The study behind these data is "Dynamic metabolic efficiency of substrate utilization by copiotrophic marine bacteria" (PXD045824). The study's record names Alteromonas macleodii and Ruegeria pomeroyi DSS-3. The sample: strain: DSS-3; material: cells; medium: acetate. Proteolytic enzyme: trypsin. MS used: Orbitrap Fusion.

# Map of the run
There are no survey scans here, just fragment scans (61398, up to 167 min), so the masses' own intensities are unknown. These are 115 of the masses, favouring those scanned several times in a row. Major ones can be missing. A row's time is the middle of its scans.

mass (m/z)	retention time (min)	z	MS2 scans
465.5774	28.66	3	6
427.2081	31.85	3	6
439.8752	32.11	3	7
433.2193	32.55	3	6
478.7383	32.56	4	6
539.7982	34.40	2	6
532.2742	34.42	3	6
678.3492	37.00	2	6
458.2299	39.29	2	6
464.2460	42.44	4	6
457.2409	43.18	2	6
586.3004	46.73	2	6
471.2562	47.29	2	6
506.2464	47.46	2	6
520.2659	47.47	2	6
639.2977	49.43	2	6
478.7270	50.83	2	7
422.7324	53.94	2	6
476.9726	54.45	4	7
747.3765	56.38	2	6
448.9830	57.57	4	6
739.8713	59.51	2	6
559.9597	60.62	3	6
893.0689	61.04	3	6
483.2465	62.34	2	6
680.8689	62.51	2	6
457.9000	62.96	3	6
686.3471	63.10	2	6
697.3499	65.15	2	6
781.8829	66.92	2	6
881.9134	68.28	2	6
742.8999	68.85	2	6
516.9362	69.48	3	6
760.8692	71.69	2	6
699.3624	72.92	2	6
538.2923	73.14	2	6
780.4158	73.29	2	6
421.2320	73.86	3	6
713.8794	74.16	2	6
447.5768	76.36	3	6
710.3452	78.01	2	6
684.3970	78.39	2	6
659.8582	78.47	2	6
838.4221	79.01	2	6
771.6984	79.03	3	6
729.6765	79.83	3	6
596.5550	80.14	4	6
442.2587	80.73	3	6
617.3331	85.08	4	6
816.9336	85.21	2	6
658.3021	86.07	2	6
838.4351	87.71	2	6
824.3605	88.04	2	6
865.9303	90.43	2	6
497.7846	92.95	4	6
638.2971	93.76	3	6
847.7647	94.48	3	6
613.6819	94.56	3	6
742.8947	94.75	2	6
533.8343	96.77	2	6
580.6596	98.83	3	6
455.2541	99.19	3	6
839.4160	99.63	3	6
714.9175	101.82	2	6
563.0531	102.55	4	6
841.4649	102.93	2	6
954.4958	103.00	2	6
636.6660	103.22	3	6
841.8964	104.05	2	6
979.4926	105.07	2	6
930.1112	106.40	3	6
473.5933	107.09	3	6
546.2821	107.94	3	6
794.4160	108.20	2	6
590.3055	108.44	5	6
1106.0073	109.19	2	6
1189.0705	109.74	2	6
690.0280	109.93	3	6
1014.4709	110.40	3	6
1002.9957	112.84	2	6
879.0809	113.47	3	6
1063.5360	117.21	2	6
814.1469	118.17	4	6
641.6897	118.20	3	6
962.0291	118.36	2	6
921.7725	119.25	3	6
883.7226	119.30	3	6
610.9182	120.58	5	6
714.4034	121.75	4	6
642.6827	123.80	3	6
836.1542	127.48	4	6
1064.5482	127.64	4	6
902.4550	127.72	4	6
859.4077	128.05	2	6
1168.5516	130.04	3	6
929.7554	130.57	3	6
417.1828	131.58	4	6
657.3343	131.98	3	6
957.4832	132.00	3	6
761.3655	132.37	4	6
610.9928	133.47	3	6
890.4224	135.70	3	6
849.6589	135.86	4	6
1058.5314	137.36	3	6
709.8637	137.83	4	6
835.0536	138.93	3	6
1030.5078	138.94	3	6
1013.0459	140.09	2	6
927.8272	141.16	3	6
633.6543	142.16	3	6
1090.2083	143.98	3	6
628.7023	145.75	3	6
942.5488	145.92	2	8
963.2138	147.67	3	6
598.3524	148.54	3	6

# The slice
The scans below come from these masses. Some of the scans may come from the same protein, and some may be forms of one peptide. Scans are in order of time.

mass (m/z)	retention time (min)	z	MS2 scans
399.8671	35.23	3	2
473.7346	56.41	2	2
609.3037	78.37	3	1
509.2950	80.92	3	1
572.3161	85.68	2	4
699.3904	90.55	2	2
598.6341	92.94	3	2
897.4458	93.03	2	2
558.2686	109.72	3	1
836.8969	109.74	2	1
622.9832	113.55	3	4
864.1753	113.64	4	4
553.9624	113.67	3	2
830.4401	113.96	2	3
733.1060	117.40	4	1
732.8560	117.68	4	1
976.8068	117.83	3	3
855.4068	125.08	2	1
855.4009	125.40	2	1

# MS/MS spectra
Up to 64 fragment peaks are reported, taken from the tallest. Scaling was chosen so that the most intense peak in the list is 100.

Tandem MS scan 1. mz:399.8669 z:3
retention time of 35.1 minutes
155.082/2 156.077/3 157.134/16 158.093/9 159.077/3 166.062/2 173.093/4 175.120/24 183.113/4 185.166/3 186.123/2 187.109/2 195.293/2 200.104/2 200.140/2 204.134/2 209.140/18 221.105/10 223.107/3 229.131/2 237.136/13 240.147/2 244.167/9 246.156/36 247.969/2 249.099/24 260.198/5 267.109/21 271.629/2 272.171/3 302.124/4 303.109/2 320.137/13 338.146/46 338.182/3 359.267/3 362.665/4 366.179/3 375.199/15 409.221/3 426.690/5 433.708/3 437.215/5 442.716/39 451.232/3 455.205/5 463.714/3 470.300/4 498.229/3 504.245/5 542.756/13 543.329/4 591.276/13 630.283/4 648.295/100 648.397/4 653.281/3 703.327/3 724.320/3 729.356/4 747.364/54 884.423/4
Peaks accounted for: {"157.134": "a2", "158.093": "y1-NH3", "175.120": "y1", "209.140": "int. HV-CO", "229.131": "y2-NH3", "237.136": "int. HV", "246.156": "y2", "249.099": "int. EH-H2O", "267.109": "int. EH", "320.137": "int. AEH-H2O", "338.146": "int. AEH", "366.179": "int. EHV", "375.199": "y3", "433.708": "y8-H2O(2+)", "437.215": "int. AEHV", "442.716": "y8(2+)", "451.232": "b4", "498.229": "y9-H2O(2+)", "504.245": "y4", "542.756": "y10(2+)", "591.276": "y5", "630.283": "y6-H2O", "648.295": "y6", "729.356": "y7-H2O", "747.364": "y7", "884.423": "y8"}
Best hit: LAEHVGSEEAR
How sure: 99%
Competing matches: none in contention

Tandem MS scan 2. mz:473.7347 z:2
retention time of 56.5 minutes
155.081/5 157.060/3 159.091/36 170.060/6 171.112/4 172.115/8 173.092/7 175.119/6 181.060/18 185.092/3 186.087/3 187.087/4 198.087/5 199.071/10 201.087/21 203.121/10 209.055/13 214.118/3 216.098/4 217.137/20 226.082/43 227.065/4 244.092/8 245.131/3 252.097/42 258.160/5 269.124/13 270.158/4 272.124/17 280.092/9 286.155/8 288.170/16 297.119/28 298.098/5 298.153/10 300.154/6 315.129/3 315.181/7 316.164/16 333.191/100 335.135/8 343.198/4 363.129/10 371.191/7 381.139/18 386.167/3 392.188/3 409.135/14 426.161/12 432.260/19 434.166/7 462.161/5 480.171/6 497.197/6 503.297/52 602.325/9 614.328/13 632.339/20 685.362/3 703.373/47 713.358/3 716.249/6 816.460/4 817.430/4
Peaks accounted for: {"159.091": "imm(W)", "171.112": "int. AV", "173.092": "int. AE-CO", "186.087": "int. NA", "201.087": "int. AE", "216.098": "a2", "226.082": "b2-H2O", "227.065": "b2-NH3", "244.092": "b2", "258.160": "int. VW-CO", "272.124": "int. AEA", "286.155": "int. VW", "297.119": "b3-H2O", "300.154": "int. EAV", "315.129": "b3", "315.181": "y2-H2O", "316.164": "y2-NH3", "333.191": "y2", "371.191": "int. AEAV", "386.167": "int. NAEA", "426.161": "b4-H2O", "432.260": "y3", "497.197": "b5-H2O", "503.297": "y4", "614.328": "y5-H2O", "632.339": "y5", "685.362": "y6-H2O", "703.373": "y6"}
Best hit: ENAEAVWK
How sure: 99%
Competing matches: none in contention

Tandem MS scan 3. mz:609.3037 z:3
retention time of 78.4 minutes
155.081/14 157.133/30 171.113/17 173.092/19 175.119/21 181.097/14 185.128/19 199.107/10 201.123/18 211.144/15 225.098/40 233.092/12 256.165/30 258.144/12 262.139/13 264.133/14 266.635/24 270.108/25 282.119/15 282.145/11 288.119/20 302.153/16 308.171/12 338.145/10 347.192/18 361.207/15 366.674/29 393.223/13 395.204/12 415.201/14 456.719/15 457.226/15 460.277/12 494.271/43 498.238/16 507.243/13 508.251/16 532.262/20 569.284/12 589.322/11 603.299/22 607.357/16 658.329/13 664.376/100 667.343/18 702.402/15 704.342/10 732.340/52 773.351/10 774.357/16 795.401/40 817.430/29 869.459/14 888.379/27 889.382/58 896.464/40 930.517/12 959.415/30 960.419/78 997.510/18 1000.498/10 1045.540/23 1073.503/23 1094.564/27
Peaks accounted for: {"175.119": "y1", "225.098": "b2", "266.635": "b5(2+)", "282.119": "b3", "302.153": "b6(2+)", "308.171": "int. HGI", "338.145": "int. HAE", "366.674": "b7(2+)", "393.223": "y3", "395.204": "b4", "415.201": "b8(2+)", "456.719": "b9-H2O(2+)", "494.271": "y4", "507.243": "b10-H2O(2+)", "532.262": "b5", "603.299": "b6", "607.357": "y5", "664.376": "y6", "704.342": "a7", "732.340": "b7", "896.464": "y8", "997.510": "y9", "1094.564": "y10"}
Best hit: SHGIHAEPTTMGLTFAR
How sure: 99%
Competing matches: none in contention

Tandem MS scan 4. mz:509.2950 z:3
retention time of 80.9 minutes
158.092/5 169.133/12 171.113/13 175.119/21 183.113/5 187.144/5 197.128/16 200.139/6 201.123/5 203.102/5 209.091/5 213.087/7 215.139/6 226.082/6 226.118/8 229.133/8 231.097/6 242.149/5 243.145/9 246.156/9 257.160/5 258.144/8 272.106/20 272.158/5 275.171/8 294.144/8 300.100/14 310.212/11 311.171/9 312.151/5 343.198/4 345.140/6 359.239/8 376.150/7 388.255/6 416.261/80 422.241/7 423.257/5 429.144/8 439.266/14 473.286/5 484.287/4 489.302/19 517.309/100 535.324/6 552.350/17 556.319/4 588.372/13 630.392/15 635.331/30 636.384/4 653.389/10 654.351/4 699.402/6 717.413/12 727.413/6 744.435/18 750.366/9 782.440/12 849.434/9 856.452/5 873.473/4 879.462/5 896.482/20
Peaks accounted for: {"158.092": "y1-NH3", "169.133": "int. PV-CO", "171.113": "int. GL", "175.119": "y1", "187.144": "int. LT-CO", "197.128": "int. PV", "203.102": "int. TE-CO", "213.087": "int. TE-H2O", "215.139": "int. LT", "226.118": "b2-NH3", "231.097": "int. TE", "242.149": "int. GLA", "243.145": "b2", "246.156": "y2", "272.158": "int. LTG", "310.212": "int. PVL", "311.171": "int. NPV", "343.198": "int. TGLA", "345.140": "int. TEN", "359.239": "y3", "416.261": "y4", "422.241": "b4-NH3", "439.266": "b4", "517.309": "y5", "535.324": "b5-NH3", "552.350": "b5", "630.392": "y6", "727.413": "y7-NH3", "744.435": "y7", "782.440": "b7", "856.452": "y8-NH3", "873.473": "y8", "879.462": "b8-NH3", "896.482": "b8"}
Best hit: KNPVLTENLTGLAR
How sure: 99%
Competing matches: none in contention

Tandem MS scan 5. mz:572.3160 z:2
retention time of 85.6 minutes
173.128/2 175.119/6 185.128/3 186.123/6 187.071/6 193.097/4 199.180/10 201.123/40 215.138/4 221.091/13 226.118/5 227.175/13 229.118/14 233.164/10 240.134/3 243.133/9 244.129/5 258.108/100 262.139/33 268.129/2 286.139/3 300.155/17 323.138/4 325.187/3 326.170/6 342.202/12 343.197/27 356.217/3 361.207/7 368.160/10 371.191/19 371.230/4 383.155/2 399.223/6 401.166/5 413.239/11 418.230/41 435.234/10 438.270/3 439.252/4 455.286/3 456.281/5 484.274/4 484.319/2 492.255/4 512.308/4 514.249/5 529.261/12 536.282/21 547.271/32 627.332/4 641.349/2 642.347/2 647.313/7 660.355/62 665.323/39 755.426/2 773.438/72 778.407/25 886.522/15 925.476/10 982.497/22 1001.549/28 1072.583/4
Peaks accounted for: {"187.071": "int. AD", "199.180": "int. IL-CO", "201.123": "int. DI-CO", "215.138": "int. LE-CO", "227.175": "int. IL", "229.118": "int. DI", "243.133": "int. LE", "244.129": "y2-H2O", "258.108": "b3", "262.139": "y2", "268.129": "int. EGV-H2O", "286.139": "int. EGV", "300.155": "int. ADI", "342.202": "int. DIL", "343.197": "y3-H2O", "356.217": "int. LLE", "361.207": "y3", "371.191": "b4", "399.223": "int. LEGV", "401.166": "int. EGVD", "413.239": "int. ADIL", "418.230": "y4", "455.286": "int. DILL", "456.281": "a5", "484.274": "b5", "529.261": "y5-H2O", "547.271": "y5", "642.347": "y6-H2O", "660.355": "y6", "755.426": "y7-H2O", "773.438": "y7", "886.522": "y8", "1001.549": "y9", "1072.583": "y10"}
Best hit: AADILLEGVDK
How sure: 99%
Competing matches: none in contention
Probably mixed in: YGFIETPYR/2 at m/z 573.28, with y1 175.119, b2 221.091, b3 368.160, y3 435.234, y4 536.282, y5 665.323, y6 778.407, y7 925.476, y8 982.497

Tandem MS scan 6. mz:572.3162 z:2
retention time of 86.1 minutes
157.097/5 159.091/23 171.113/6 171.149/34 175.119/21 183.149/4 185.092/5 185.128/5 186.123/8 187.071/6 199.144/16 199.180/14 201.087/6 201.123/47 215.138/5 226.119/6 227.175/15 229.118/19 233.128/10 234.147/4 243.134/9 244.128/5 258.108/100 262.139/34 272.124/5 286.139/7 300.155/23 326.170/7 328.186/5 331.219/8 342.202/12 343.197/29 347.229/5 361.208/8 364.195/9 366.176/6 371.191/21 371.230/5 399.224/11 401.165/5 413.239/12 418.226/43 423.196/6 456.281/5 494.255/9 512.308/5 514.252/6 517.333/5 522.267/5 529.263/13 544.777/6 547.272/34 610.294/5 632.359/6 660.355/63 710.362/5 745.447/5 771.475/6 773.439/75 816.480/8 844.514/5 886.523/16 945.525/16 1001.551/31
The same precursor as scan 5. Shared peaks include scan 5's y2, y3, y4, y5, y6, y7, y8 and y9.
Peaks accounted for: {"157.097": "int. GV", "187.071": "int. AD", "199.180": "int. IL-CO", "201.123": "int. DI-CO", "215.138": "int. LE-CO", "227.175": "int. IL", "229.118": "int. DI", "243.134": "int. LE", "244.128": "y2-H2O", "258.108": "b3", "262.139": "y2", "272.124": "int. GVD", "286.139": "int. EGV", "300.155": "int. ADI", "342.202": "int. DIL", "343.197": "y3-H2O", "361.208": "y3", "371.191": "b4", "399.224": "int. LEGV", "401.165": "int. EGVD", "413.239": "int. ADIL", "418.226": "y4", "529.263": "y5-H2O", "547.272": "y5", "660.355": "y6", "773.439": "y7", "886.523": "y8", "1001.551": "y9"}
Best hit: AADILLEGVDK
How sure: 99%
Competing matches: none in contention

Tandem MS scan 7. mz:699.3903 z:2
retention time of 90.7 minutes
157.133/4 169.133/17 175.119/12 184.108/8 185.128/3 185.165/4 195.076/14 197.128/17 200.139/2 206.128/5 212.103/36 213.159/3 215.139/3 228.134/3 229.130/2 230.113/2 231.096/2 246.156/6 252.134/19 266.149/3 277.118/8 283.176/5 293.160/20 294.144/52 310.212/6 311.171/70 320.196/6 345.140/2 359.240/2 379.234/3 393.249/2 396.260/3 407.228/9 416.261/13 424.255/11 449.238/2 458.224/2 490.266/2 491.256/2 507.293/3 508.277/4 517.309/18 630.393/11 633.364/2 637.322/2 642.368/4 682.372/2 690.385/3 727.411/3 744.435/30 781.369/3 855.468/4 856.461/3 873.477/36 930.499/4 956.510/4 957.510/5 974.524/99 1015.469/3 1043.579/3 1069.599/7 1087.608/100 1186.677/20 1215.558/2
Relative to scan 4, this peptide measures about 128.10 Da lighter. Recurring here: that scan's y1, y2, y3, y4, y5, y6, y7 and y8. Shifted by that mass: that scan's b4 to 311.171 (b3 here), b5 to 424.255 (b4 here).
Peaks accounted for: {"157.133": "int. LA-CO", "169.133": "int. PV-CO", "175.119": "y1", "184.108": "a2", "185.128": "int. LA", "185.165": "int. VL-CO", "195.076": "b2-NH3", "197.128": "int. PV", "200.139": "int. NL-CO", "212.103": "b2", "213.159": "int. VL", "215.139": "int. LT", "228.134": "int. NL", "229.130": "y2-NH3", "231.096": "int. TE", "246.156": "y2", "283.176": "a3", "293.160": "b3-H2O", "294.144": "b3-NH3", "310.212": "int. PVL", "311.171": "b3", "345.140": "int. TEN", "359.240": "y3", "396.260": "a4", "407.228": "b4-NH3", "416.261": "y4", "424.255": "b4", "458.224": "int. LTEN", "507.293": "b5-H2O", "508.277": "b5-NH3", "517.309": "y5", "630.393": "y6", "633.364": "y12-H2O(2+)", "637.322": "b6-NH3", "642.368": "y12(2+)", "690.385": "prec-H2O(2+)", "727.411": "y7-NH3", "744.435": "y7", "855.468": "y8-H2O", "873.477": "y8", "956.510": "y9-H2O", "957.510": "y9-H2O+i", "974.524": "y9", "1069.599": "y10-H2O", "1087.608": "y10", "1186.677": "y11"}
Best hit: NPVLTENLTGLAR
How sure: 99%
Competing matches: none in contention

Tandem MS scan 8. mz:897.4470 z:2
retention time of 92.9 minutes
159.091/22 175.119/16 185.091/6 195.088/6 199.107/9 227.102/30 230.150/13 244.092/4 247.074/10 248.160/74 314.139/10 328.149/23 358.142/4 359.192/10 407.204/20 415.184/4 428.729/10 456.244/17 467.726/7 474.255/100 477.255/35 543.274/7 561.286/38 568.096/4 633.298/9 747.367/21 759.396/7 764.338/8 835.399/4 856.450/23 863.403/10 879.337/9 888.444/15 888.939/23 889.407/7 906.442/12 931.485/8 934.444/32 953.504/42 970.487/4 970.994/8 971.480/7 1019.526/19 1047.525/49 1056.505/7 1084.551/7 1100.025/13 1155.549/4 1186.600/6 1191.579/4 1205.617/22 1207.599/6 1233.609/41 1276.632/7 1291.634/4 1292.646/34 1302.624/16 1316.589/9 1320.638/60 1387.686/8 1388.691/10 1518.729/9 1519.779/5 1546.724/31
Peaks accounted for: {"159.091": "imm(W)", "185.091": "int. SP", "199.107": "int. PE-CO", "227.102": "int. PE", "230.150": "y2-H2O", "248.160": "y2", "328.149": "int. PET", "358.142": "int. PEM", "359.192": "y3-H2O", "407.204": "b3", "415.184": "int. SPET", "456.244": "y4-H2O", "467.726": "b8(2+)", "474.255": "y4", "543.274": "y5-H2O", "561.286": "y5", "633.298": "b5", "747.367": "y6", "764.338": "b6", "863.403": "b7", "888.444": "prec-H2O(2+)", "888.939": "prec-NH3(2+)", "906.442": "a8", "931.485": "y8", "934.444": "b8", "1019.526": "a9", "1047.525": "b9", "1205.617": "a10", "1233.609": "b10", "1292.646": "a11", "1302.624": "b11-H2O", "1320.638": "b11", "1387.686": "y12", "1388.691": "y12+i", "1518.729": "a13", "1546.724": "b13"}
Best hit: YSRPEMVAIWSPETK
How sure: 99%
Competing matches: none in contention

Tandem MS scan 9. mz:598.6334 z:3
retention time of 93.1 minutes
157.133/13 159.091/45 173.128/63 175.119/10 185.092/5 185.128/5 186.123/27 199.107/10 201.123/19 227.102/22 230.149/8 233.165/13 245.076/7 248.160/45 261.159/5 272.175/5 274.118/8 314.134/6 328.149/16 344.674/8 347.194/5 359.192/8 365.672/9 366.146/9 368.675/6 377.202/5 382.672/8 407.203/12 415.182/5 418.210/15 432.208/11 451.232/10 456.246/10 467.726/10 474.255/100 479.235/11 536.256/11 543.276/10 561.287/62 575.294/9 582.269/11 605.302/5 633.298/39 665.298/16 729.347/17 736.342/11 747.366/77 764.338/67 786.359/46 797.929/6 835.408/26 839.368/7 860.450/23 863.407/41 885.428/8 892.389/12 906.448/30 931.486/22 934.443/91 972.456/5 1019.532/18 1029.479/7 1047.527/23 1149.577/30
The same neutral mass as scan 8, at another charge and at about the same time. Shared peaks include scan 8's b8, b8(2+), b9, y2, y4, y5, y6 and y8.
Peaks accounted for: {"157.133": "int. AI-CO", "159.091": "imm(W)", "185.092": "int. SP", "185.128": "int. AI", "199.107": "int. PE-CO", "227.102": "int. PE", "230.149": "y2-H2O", "248.160": "y2", "274.118": "int. WS", "314.134": "int. SPE", "328.149": "int. PET", "359.192": "y3-H2O", "365.672": "y6-NH3(2+)", "377.202": "y3", "382.672": "b6(2+)", "407.203": "b3", "415.182": "int. SPET", "432.208": "b7(2+)", "456.246": "y4-H2O", "467.726": "b8(2+)", "474.255": "y4", "543.276": "y5-H2O", "561.287": "y5", "605.302": "a5", "633.298": "b5", "736.342": "a6", "747.366": "y6", "764.338": "b6", "835.408": "a7", "860.450": "y7", "863.407": "b7", "906.448": "a8", "931.486": "y8", "934.443": "b8", "1019.532": "a9", "1047.527": "b9"}
Best hit: YSRPEMVAIWSPETK
How sure: 99%
Competing matches: none in contention
Probably mixed in: HGGNLGETGSVGFMFER/3 at m/z 598.94, with y1 175.119, y3 451.232, b5 479.235, b6 536.256, y4 582.269, b7 665.298, y6 786.359, y7 885.428, y8 972.456, y9 1029.479

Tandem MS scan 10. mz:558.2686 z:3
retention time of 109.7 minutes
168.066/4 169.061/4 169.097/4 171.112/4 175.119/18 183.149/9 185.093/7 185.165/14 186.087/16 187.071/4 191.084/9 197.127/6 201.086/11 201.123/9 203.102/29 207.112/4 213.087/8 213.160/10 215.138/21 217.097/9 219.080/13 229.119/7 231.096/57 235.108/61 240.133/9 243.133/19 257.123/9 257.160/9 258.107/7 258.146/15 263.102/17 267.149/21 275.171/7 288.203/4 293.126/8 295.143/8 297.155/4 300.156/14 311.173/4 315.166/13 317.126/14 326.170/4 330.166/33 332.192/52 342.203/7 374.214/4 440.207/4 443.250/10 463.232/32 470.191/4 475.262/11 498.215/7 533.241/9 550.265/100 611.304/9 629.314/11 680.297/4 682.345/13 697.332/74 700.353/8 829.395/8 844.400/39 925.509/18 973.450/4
Peaks accounted for: {"169.061": "int. EG-H2O", "185.165": "int. VL-CO", "186.087": "int. GQ", "187.071": "int. EG", "191.084": "int. SM-CO", "201.086": "int. AE", "201.123": "int. EV-CO", "203.102": "a2", "207.112": "int. FS-CO", "213.087": "b2-H2O", "213.160": "int. VL", "215.138": "int. LE-CO", "217.097": "int. FS-H2O", "219.080": "int. SM", "229.119": "int. EV", "231.096": "b2", "235.108": "int. FS", "243.133": "int. LE", "257.160": "y2-H2O", "258.107": "int. EGA", "258.146": "y2-NH3", "267.149": "int. FF-CO", "275.171": "y2", "295.143": "int. FF", "300.156": "int. LEG", "315.166": "y3-NH3", "317.126": "int. MGQ", "330.166": "b3", "332.192": "y3", "342.203": "int. EVL", "443.250": "b4", "463.232": "y4", "533.241": "y5-NH3", "550.265": "y5", "611.304": "b6-H2O", "629.314": "b6", "680.297": "y6-NH3", "682.345": "b7-H2O", "697.332": "y6", "700.353": "b7", "829.395": "b8", "844.400": "y7", "973.450": "y8"}
Best hit: TEVLEGAEFFSMGQK
How sure: 99%
Competing matches: none in contention

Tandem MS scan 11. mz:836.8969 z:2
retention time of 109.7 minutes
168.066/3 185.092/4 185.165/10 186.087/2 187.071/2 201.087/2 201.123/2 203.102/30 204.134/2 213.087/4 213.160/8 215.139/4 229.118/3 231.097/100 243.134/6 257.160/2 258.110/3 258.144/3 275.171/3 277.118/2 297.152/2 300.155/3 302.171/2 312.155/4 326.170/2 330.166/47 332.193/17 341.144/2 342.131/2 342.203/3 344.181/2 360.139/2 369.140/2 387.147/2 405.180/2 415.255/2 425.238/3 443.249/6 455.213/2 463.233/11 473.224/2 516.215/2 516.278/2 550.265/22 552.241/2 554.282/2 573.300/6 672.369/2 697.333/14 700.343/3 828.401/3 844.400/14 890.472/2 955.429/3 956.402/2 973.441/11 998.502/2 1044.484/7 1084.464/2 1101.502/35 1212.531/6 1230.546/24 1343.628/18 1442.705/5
The same neutral mass as scan 10, in a different charge state and at about the same time. Recurring here: that scan's b4, y2, y3, y4, y5, y6, y7 and y8.
Peaks accounted for: {"185.165": "int. VL-CO", "186.087": "int. GQ", "187.071": "int. EG", "201.087": "int. AE", "201.123": "int. EV-CO", "203.102": "a2", "213.087": "b2-H2O", "213.160": "int. VL", "215.139": "int. LE-CO", "229.118": "int. EV", "231.097": "b2", "243.134": "int. LE", "257.160": "y2-H2O", "258.110": "int. EGA", "258.144": "y2-NH3", "275.171": "y2", "277.118": "int. EF", "300.155": "int. LEG", "302.171": "a3", "312.155": "b3-H2O", "330.166": "b3", "332.193": "y3", "342.203": "int. EVL", "387.147": "int. EGAE", "405.180": "int. GAEF", "415.255": "a4", "425.238": "b4-H2O", "443.249": "b4", "463.233": "y4", "550.265": "y5", "554.282": "b5-H2O", "697.333": "y6", "844.400": "y7", "955.429": "y8-H2O", "973.441": "y8", "1044.484": "y9", "1101.502": "y10", "1212.531": "y11-H2O", "1230.546": "y11", "1343.628": "y12", "1442.705": "y13"}
Best hit: TEVLEGAEFFSMGQK
How sure: 99%
Competing matches: none in contention

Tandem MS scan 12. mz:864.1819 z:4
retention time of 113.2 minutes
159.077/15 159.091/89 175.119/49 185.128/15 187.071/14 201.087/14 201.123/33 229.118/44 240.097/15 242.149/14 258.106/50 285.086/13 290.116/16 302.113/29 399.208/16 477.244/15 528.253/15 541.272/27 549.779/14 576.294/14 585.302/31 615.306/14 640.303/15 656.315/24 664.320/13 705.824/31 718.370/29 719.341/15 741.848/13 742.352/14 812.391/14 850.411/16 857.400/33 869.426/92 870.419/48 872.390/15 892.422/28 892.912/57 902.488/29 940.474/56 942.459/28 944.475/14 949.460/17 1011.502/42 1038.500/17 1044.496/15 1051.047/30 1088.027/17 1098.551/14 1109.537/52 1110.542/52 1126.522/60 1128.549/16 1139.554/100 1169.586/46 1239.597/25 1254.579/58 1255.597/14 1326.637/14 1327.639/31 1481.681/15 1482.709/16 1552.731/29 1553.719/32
Peaks accounted for: {"201.123": "y2-NH3", "242.149": "b2", "477.244": "y4", "541.272": "b11-NH3(2+)", "549.779": "b11(2+)", "576.294": "b12-H2O(2+)", "585.302": "b12(2+)", "850.411": "y15(2+)", "869.426": "b19-NH3(2+)", "872.390": "y7", "892.422": "y16-NH3(2+)", "940.474": "b9", "1098.551": "b11", "1139.554": "y10", "1169.586": "b12", "1254.579": "y11", "1481.681": "y13", "1552.731": "y14"}
Best hit: LQGARDEVATGAISGAVGTFANIDPAVEEHVC(+57.02)AK
How sure: 90%
Competing matches: none in contention

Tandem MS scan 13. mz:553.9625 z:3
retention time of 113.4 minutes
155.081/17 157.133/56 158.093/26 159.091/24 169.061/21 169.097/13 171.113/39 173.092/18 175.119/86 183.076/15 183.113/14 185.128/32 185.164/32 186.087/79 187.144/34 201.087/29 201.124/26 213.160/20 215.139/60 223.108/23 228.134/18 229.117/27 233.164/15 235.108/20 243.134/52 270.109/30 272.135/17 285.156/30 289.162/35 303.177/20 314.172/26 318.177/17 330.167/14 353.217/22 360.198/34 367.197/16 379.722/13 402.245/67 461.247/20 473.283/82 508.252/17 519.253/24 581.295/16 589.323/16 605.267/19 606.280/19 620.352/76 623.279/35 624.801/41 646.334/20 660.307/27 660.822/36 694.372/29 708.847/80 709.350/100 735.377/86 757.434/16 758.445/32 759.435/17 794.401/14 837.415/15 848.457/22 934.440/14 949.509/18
Peaks accounted for: {"158.093": "y1-NH3", "171.113": "b2", "175.119": "y1", "228.134": "b3", "270.109": "int. GPD", "272.135": "y2-NH3", "289.162": "y2", "330.167": "int. TLD", "402.245": "y3", "473.283": "y4", "620.352": "y5", "735.377": "y6", "794.401": "b9-H2O", "848.457": "y7", "949.509": "y8"}
Best hit: GIGPDATVTLDFALNR
How sure: 99%
Competing matches: none in contention

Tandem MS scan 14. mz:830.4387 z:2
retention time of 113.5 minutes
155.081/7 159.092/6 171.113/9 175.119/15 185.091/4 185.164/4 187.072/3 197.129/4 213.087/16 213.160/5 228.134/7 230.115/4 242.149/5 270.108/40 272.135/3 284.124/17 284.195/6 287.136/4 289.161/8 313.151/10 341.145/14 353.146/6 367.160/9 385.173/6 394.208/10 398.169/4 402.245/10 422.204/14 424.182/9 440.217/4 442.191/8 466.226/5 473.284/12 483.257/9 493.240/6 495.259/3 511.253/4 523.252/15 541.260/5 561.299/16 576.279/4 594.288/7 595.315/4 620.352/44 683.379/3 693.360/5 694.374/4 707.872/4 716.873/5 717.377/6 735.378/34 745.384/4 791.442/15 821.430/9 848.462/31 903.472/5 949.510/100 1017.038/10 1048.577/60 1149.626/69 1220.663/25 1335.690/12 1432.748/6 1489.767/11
The same neutral mass as scan 13, in a different charge state and at about the same time. Recurring here: that scan's y1, y2, y3, y4, y5, y6, y7 and y8.
Peaks accounted for: {"155.081": "int. GP", "171.113": "b2", "175.119": "y1", "185.091": "int. PD-CO", "187.072": "int. DA", "213.087": "int. PD", "228.134": "b3", "270.108": "int. GPD", "272.135": "y2-NH3", "284.124": "int. PDA", "289.161": "y2", "341.145": "int. GPDA", "385.173": "int. PDAT", "402.245": "y3", "422.204": "b5-H2O", "440.217": "b5", "473.284": "y4", "483.257": "a6", "493.240": "b6-H2O", "511.253": "b6", "594.288": "b7-H2O", "620.352": "y5", "693.360": "b8-H2O", "707.872": "y13-H2O(2+)", "716.873": "y13(2+)", "717.377": "y13(2+)+i", "735.378": "y6", "745.384": "y14(2+)", "821.430": "prec-H2O(2+)", "848.462": "y7", "949.510": "y8", "1048.577": "y9", "1149.626": "y10", "1220.663": "y11", "1335.690": "y12", "1432.748": "y13", "1489.767": "y14"}
Best hit: GIGPDATVTLDFALNR
How sure: 99%
Competing matches: none in contention

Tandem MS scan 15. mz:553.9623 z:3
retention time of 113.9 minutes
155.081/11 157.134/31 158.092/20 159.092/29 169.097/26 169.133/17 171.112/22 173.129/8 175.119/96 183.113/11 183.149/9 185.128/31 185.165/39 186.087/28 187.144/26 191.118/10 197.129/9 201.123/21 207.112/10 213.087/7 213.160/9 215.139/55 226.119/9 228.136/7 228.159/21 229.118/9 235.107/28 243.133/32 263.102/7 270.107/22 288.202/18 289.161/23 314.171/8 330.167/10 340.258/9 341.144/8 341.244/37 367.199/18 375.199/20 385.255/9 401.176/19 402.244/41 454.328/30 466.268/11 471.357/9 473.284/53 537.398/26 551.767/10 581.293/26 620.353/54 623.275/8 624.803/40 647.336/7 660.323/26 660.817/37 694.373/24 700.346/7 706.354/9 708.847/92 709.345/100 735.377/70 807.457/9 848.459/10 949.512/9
The same precursor as scan 13. Recurring here: that scan's y1, y2, y3, y4, y5, y6, y7 and y8.
Peaks accounted for: {"158.092": "y1-NH3", "171.112": "b2", "175.119": "y1", "228.136": "b3", "270.107": "int. GPD", "289.161": "y2", "330.167": "int. TLD", "341.144": "int. GPDA", "402.244": "y3", "473.284": "y4", "620.353": "y5", "735.377": "y6", "848.459": "y7", "949.512": "y8"}
Best hit: GIGPDATVTLDFALNR
How sure: 99%
Competing matches: none in contention

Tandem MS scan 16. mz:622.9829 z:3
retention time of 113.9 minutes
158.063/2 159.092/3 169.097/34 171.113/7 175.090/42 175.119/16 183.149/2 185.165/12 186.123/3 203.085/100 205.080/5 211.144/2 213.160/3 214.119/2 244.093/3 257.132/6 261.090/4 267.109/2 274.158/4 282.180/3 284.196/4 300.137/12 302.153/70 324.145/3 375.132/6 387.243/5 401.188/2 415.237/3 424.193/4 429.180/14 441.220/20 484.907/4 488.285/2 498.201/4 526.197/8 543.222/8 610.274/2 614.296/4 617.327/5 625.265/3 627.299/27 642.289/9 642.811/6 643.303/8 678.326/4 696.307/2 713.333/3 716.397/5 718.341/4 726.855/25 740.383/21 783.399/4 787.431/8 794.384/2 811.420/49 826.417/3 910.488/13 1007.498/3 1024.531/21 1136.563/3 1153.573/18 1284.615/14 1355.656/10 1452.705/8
Peaks accounted for: {"159.092": "imm(W)", "169.097": "int. PA", "171.113": "int. AV", "175.090": "a2", "175.119": "y1", "183.149": "int. IP-CO", "185.165": "int. VI-CO", "186.123": "int. NV-CO", "203.085": "b2", "211.144": "int. IP", "213.160": "int. VI", "214.119": "int. NV", "244.093": "int. EN", "261.090": "int. ME", "267.109": "int. HE", "274.158": "a3", "282.180": "int. IPA", "284.196": "int. AVI", "300.137": "int. PAM", "302.153": "b3", "324.145": "int. WH", "375.132": "int. MEN", "387.243": "a4", "415.237": "b4", "424.193": "y3-NH3", "429.180": "int. PAME", "441.220": "y3", "543.222": "int. PAMEN", "610.274": "y4-NH3", "627.299": "y4", "642.289": "int. PAMENV", "642.811": "y10(2+)", "678.326": "y11(2+)", "718.341": "y12-NH3(2+)", "726.855": "y12(2+)", "740.383": "y5", "783.399": "y13(2+)", "811.420": "y6", "910.488": "y7", "1007.498": "y8-NH3", "1024.531": "y8", "1153.573": "y9", "1284.615": "y10", "1355.656": "y11", "1452.705": "y12"}
Best hit: MAVIPAMENVALWHER
How sure: 99%
Competing matches: none in contention

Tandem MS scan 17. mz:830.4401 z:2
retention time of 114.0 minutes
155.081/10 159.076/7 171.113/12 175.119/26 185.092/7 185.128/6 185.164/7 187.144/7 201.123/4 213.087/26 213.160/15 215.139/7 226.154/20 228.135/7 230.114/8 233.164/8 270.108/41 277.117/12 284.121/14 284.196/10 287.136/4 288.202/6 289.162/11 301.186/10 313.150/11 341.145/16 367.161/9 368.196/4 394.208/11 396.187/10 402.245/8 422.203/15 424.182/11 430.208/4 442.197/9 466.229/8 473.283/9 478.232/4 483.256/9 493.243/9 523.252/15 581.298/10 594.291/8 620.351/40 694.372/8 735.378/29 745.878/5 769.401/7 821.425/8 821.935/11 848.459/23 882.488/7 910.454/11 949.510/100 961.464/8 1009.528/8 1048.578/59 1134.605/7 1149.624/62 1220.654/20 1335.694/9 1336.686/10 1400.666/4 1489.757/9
The same neutral mass as scan 13, in a different charge state. The peaks in common include that scan's y1, y2, y3, y4, y5, y6, y7 and y8.
Peaks accounted for: {"155.081": "int. GP", "171.113": "b2", "175.119": "y1", "185.092": "int. PD-CO", "185.128": "int. AL", "187.144": "int. TL-CO", "201.123": "int. TV", "213.087": "int. PD", "215.139": "int. TL", "228.135": "b3", "270.108": "int. GPD", "289.162": "y2", "341.145": "int. GPDA", "402.245": "y3", "422.203": "b5-H2O", "473.283": "y4", "493.243": "b6-H2O", "594.291": "b7-H2O", "620.351": "y5", "735.378": "y6", "821.425": "prec-H2O(2+)", "848.459": "y7", "949.510": "y8", "1048.578": "y9", "1149.624": "y10", "1220.654": "y11", "1335.694": "y12", "1336.686": "y12+i", "1489.757": "y14"}
Best hit: GIGPDATVTLDFALNR
How sure: 99%
Competing matches: none in contention

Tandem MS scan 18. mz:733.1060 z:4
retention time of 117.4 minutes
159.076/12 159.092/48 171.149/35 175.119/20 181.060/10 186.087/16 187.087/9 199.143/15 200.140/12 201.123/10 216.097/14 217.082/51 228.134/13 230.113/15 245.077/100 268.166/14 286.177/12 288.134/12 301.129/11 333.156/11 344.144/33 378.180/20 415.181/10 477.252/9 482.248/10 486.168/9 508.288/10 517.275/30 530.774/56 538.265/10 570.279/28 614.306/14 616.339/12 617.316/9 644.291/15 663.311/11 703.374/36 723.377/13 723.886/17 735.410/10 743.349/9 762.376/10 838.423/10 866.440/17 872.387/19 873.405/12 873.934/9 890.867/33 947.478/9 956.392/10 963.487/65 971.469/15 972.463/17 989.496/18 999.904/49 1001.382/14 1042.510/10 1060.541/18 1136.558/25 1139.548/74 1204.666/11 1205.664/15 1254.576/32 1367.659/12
Peaks accounted for: {"200.140": "y2-H2O", "201.123": "y2-NH3", "216.097": "int. SGA", "217.082": "a2", "228.134": "int. GAV", "230.113": "int. ATG", "245.077": "b2", "268.166": "int. PAV", "333.156": "int. FAN", "344.144": "b3", "378.180": "y3", "415.181": "b4", "477.252": "y4", "570.279": "y10(2+)", "614.306": "y5", "644.291": "b7", "663.311": "int. PAVEEH", "743.349": "y6", "762.376": "y22(3+)", "872.387": "y7", "972.463": "b11", "1139.548": "y10", "1254.576": "y11", "1367.659": "y12"}
Best hit: DEVATGAISGAVGTFANIDPAVEEHVC(+57.02)AK with an M+1 precursor
How sure: 95%
Competing matches: none in contention

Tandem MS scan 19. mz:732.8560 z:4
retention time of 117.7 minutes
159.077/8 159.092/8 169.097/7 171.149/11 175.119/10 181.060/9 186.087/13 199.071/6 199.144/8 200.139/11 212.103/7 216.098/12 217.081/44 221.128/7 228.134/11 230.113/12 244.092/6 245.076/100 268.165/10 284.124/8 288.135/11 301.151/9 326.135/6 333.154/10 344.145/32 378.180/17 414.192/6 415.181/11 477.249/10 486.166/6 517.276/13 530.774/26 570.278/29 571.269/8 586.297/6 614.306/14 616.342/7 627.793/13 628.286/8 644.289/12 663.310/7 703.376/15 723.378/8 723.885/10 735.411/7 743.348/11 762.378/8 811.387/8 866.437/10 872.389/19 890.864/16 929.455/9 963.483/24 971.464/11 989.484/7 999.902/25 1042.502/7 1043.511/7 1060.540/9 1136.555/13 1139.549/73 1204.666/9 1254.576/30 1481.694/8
Against scan 12, the neutral mass is about 525.30 Da lighter. The peaks in common include that scan's y4, y7, y10, y11 and y13. Moved by the same mass: that scan's b9 to 415.181 (b4 here), b12 to 644.289 (b7 here).
Peaks accounted for: {"159.077": "int. TG", "169.097": "int. PA", "186.087": "int. AN", "200.139": "y2-H2O", "212.103": "int. ATG-H2O", "216.098": "int. SGA", "217.081": "a2", "228.134": "int. NI", "230.113": "int. ATG", "245.076": "b2", "268.165": "int. PAV", "284.124": "int. DPA", "301.151": "int. ATGA", "326.135": "b3-H2O", "333.154": "int. FAN", "344.145": "b3", "378.180": "y3", "415.181": "b4", "477.249": "y4", "570.278": "y10(2+)", "614.306": "y5", "627.793": "y11(2+)", "644.289": "b7", "663.310": "int. PAVEEH", "743.348": "y6", "762.378": "y22(3+)", "872.389": "y7", "971.464": "y8", "1042.502": "y9", "1043.511": "y9+i", "1139.549": "y10", "1254.576": "y11", "1481.694": "y13"}
Best hit: DEVATGAISGAVGTFANIDPAVEEHVC(+57.02)AK
How sure: 99%
Competing matches: none in contention

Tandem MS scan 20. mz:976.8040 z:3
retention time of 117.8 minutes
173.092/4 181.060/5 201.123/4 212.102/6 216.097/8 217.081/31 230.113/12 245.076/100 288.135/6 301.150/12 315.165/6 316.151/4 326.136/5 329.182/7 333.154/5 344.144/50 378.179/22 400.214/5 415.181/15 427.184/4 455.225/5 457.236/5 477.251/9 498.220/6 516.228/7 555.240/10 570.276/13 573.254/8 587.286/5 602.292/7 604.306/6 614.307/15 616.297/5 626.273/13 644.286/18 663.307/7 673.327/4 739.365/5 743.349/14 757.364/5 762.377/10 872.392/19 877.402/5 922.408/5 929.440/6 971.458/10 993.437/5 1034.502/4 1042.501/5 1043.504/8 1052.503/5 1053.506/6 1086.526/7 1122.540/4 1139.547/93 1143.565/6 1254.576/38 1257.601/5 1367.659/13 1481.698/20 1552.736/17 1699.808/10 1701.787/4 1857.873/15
Same neutral mass as scan 19, at another charge and at about the same time. Recurring here: that scan's y6, y7, y8, y9, y10, y10(2+), y11 and y13.
Peaks accounted for: {"173.092": "int. AT", "201.123": "y2-NH3", "212.102": "int. ATG-H2O", "216.097": "int. SGA", "217.081": "a2", "230.113": "int. ATG", "245.076": "b2", "301.150": "int. ATGA", "315.165": "int. SGAV", "316.151": "a3", "326.136": "b3-H2O", "329.182": "int. VATG", "333.154": "int. FAN", "344.144": "b3", "378.179": "y3", "415.181": "b4", "477.251": "y4", "498.220": "b5-H2O", "516.228": "b5", "555.240": "b6-H2O", "570.276": "y10(2+)", "573.254": "b6", "614.307": "y5", "626.273": "b7-H2O", "644.286": "b7", "663.307": "int. PAVEEH", "739.365": "b8-H2O", "743.349": "y6", "757.364": "b8", "872.392": "y7", "929.440": "y17(2+)", "971.458": "y8", "1042.501": "y9", "1086.526": "y21(2+)", "1139.547": "y10", "1254.576": "y11", "1367.659": "y12", "1481.698": "y13", "1552.736": "y14", "1699.808": "y15", "1857.873": "y17"}
Best hit: DEVATGAISGAVGTFANIDPAVEEHVC(+57.02)AK
How sure: 99%
Competing matches: none in contention

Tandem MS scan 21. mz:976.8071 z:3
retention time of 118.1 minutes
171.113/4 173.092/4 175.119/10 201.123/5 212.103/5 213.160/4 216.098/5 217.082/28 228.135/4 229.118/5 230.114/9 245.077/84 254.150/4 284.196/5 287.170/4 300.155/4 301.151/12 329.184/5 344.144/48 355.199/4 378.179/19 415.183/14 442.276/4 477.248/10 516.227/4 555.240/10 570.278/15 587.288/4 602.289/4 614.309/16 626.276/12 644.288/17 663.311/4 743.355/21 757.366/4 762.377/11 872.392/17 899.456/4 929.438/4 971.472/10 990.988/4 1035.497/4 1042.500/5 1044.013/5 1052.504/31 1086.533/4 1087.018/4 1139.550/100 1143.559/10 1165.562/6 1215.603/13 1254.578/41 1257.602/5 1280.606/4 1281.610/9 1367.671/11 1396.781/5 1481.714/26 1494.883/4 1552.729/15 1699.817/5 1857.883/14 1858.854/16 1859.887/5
Same neutral mass as scan 19, at another charge and at about the same time. Shared peaks include that scan's y6, y7, y8, y9, y10, y10(2+), y11 and y13.
Peaks accounted for: {"171.113": "int. VA", "173.092": "int. AT", "201.123": "y2-NH3", "212.103": "int. ATG-H2O", "216.098": "int. SGA", "217.082": "a2", "228.135": "int. NI", "229.118": "int. EV", "230.114": "int. ATG", "245.077": "b2", "300.155": "int. EVA", "301.151": "int. ATGA", "329.184": "int. VATG", "344.144": "b3", "378.179": "y3", "415.183": "b4", "477.248": "y4", "516.227": "b5", "555.240": "b6-H2O", "570.278": "y10(2+)", "614.309": "y5", "626.276": "b7-H2O", "644.288": "b7", "663.311": "int. PAVEEH", "743.355": "y6", "757.366": "b8", "872.392": "y7", "929.438": "y17(2+)", "971.472": "y8", "1042.500": "y9", "1086.533": "y21(2+)", "1139.550": "y10", "1254.578": "y11", "1257.602": "y25(2+)", "1367.671": "y12", "1481.714": "y13", "1552.729": "y14", "1699.817": "y15", "1857.883": "y17"}
Best hit: DEVATGAISGAVGTFANIDPAVEEHVC(+57.02)AK
How sure: 99%
Competing matches: none in contention

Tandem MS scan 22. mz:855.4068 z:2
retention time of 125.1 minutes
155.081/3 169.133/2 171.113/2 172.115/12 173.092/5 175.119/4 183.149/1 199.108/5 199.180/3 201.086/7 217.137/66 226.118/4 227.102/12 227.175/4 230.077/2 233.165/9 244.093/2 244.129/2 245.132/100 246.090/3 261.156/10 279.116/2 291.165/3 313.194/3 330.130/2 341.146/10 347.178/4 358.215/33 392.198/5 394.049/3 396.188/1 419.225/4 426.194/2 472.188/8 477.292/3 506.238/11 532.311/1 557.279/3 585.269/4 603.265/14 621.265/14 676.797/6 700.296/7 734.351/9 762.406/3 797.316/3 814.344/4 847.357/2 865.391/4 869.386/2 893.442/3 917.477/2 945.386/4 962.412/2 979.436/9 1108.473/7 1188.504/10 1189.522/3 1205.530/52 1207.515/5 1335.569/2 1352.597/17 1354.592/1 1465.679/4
Peaks accounted for: {"199.108": "int. PE-CO", "199.180": "int. LI-CO", "217.137": "a2", "227.102": "int. PE", "227.175": "int. LI", "230.077": "int. DN", "244.093": "int. EN", "244.129": "y2-NH3", "245.132": "b2", "246.090": "int. NM", "261.156": "y2", "341.146": "int. PEN", "358.215": "b3", "392.198": "y3", "472.188": "int. PENM", "506.238": "y4", "585.269": "int. PENML", "603.265": "y10(2+)", "621.265": "y5", "676.797": "y11(2+)", "700.296": "int. PENMLD", "734.351": "y6", "865.391": "y7", "962.412": "y8-NH3", "979.436": "y8", "1108.473": "y9", "1188.504": "y10-NH3", "1205.530": "y10", "1335.569": "y11-NH3", "1352.597": "y11", "1465.679": "y12"}
Best hit: MLIFPENMLDNMNK
How sure: 99%
Competing matches: none in contention

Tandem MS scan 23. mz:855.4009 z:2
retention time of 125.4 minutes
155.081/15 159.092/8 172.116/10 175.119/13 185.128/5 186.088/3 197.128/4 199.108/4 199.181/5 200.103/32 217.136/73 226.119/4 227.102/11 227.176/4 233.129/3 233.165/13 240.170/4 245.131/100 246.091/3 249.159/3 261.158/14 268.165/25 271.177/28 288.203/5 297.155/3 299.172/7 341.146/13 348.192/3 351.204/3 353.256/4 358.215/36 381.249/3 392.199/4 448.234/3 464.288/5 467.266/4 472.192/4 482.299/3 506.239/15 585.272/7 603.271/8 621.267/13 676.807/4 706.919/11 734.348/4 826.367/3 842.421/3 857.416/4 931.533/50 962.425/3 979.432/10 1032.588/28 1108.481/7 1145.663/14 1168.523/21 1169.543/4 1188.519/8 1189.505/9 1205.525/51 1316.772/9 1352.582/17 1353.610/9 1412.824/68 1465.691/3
Same precursor as scan 22 and at about the same time. The peaks in common include scan 22's y6, y8, y9, y10, y10(2+), y11, y11(2+) and y12.
Peaks accounted for: {"199.108": "int. PE-CO", "199.181": "int. LI-CO", "217.136": "a2", "227.102": "int. PE", "227.176": "int. LI", "245.131": "b2", "246.091": "int. NM", "261.158": "y2", "341.146": "int. PEN", "358.215": "b3", "392.199": "y3", "506.239": "y4", "585.272": "int. PENML", "603.271": "y10(2+)", "621.267": "y5", "676.807": "y11(2+)", "734.348": "y6", "962.425": "y8-NH3", "979.432": "y8", "1108.481": "y9", "1188.519": "y10-NH3", "1205.525": "y10", "1352.582": "y11", "1465.691": "y12"}
Best hit: MLIFPENMLDNMNK
How sure: 90%
Competing matches: none in contention
Probably mixed in: AAGVPGLLTPFQVATLR/2 at m/z 856.00, with y1 175.119, b3 200.103, y2 288.203, b4 299.172, y8 931.533, y9 1032.588, y10 1145.663, y13 1412.824

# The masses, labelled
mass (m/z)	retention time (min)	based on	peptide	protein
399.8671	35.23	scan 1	LAEHVGSEEAR	purB
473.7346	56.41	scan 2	ENAEAVWK	purB
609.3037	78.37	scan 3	SHGIHAEPTTMGLTFAR	purB
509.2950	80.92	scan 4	KNPVLTENLTGLAR	purB
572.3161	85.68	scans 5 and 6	AADILLEGVDK	purB
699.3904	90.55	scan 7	NPVLTENLTGLAR	purB
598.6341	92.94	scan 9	YSRPEMVAIWSPETK	purB
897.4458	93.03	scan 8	YSRPEMVAIWSPETK	purB
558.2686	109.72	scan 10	TEVLEGAEFFSMGQK	purB
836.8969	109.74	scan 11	TEVLEGAEFFSMGQK	purB
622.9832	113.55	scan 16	MAVIPAMENVALWHER	purB
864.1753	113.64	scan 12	LQGARDEVATGAISGAVGTFANIDPAVEEHVC(+57.02)AK	purB
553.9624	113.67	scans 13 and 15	GIGPDATVTLDFALNR	purB
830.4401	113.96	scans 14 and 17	GIGPDATVTLDFALNR	purB
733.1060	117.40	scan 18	DEVATGAISGAVGTFANIDPAVEEHVC(+57.02)AK with an M+1 precursor	purB
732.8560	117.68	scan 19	DEVATGAISGAVGTFANIDPAVEEHVC(+57.02)AK	purB
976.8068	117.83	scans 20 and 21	DEVATGAISGAVGTFANIDPAVEEHVC(+57.02)AK	purB
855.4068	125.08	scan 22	MLIFPENMLDNMNK	purB
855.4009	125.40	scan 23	MLIFPENMLDNMNK	purB

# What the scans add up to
- Scans 1, 2, 3, 4, 5, 6, 7, 8, 9, 10, 11, 12, 13, 14, 15, 16, 17, 18, 19, 20, 21, 22 and 23: 13 peptides of Adenylosuccinate lyase (purB, Q5LR27). These scans cover residues 5-19, 43-50, 79-89, 112-122, 143-159, 171-204, 249-263, 272-285, 289-304, 314-329 and 337-350 of its 434 residues.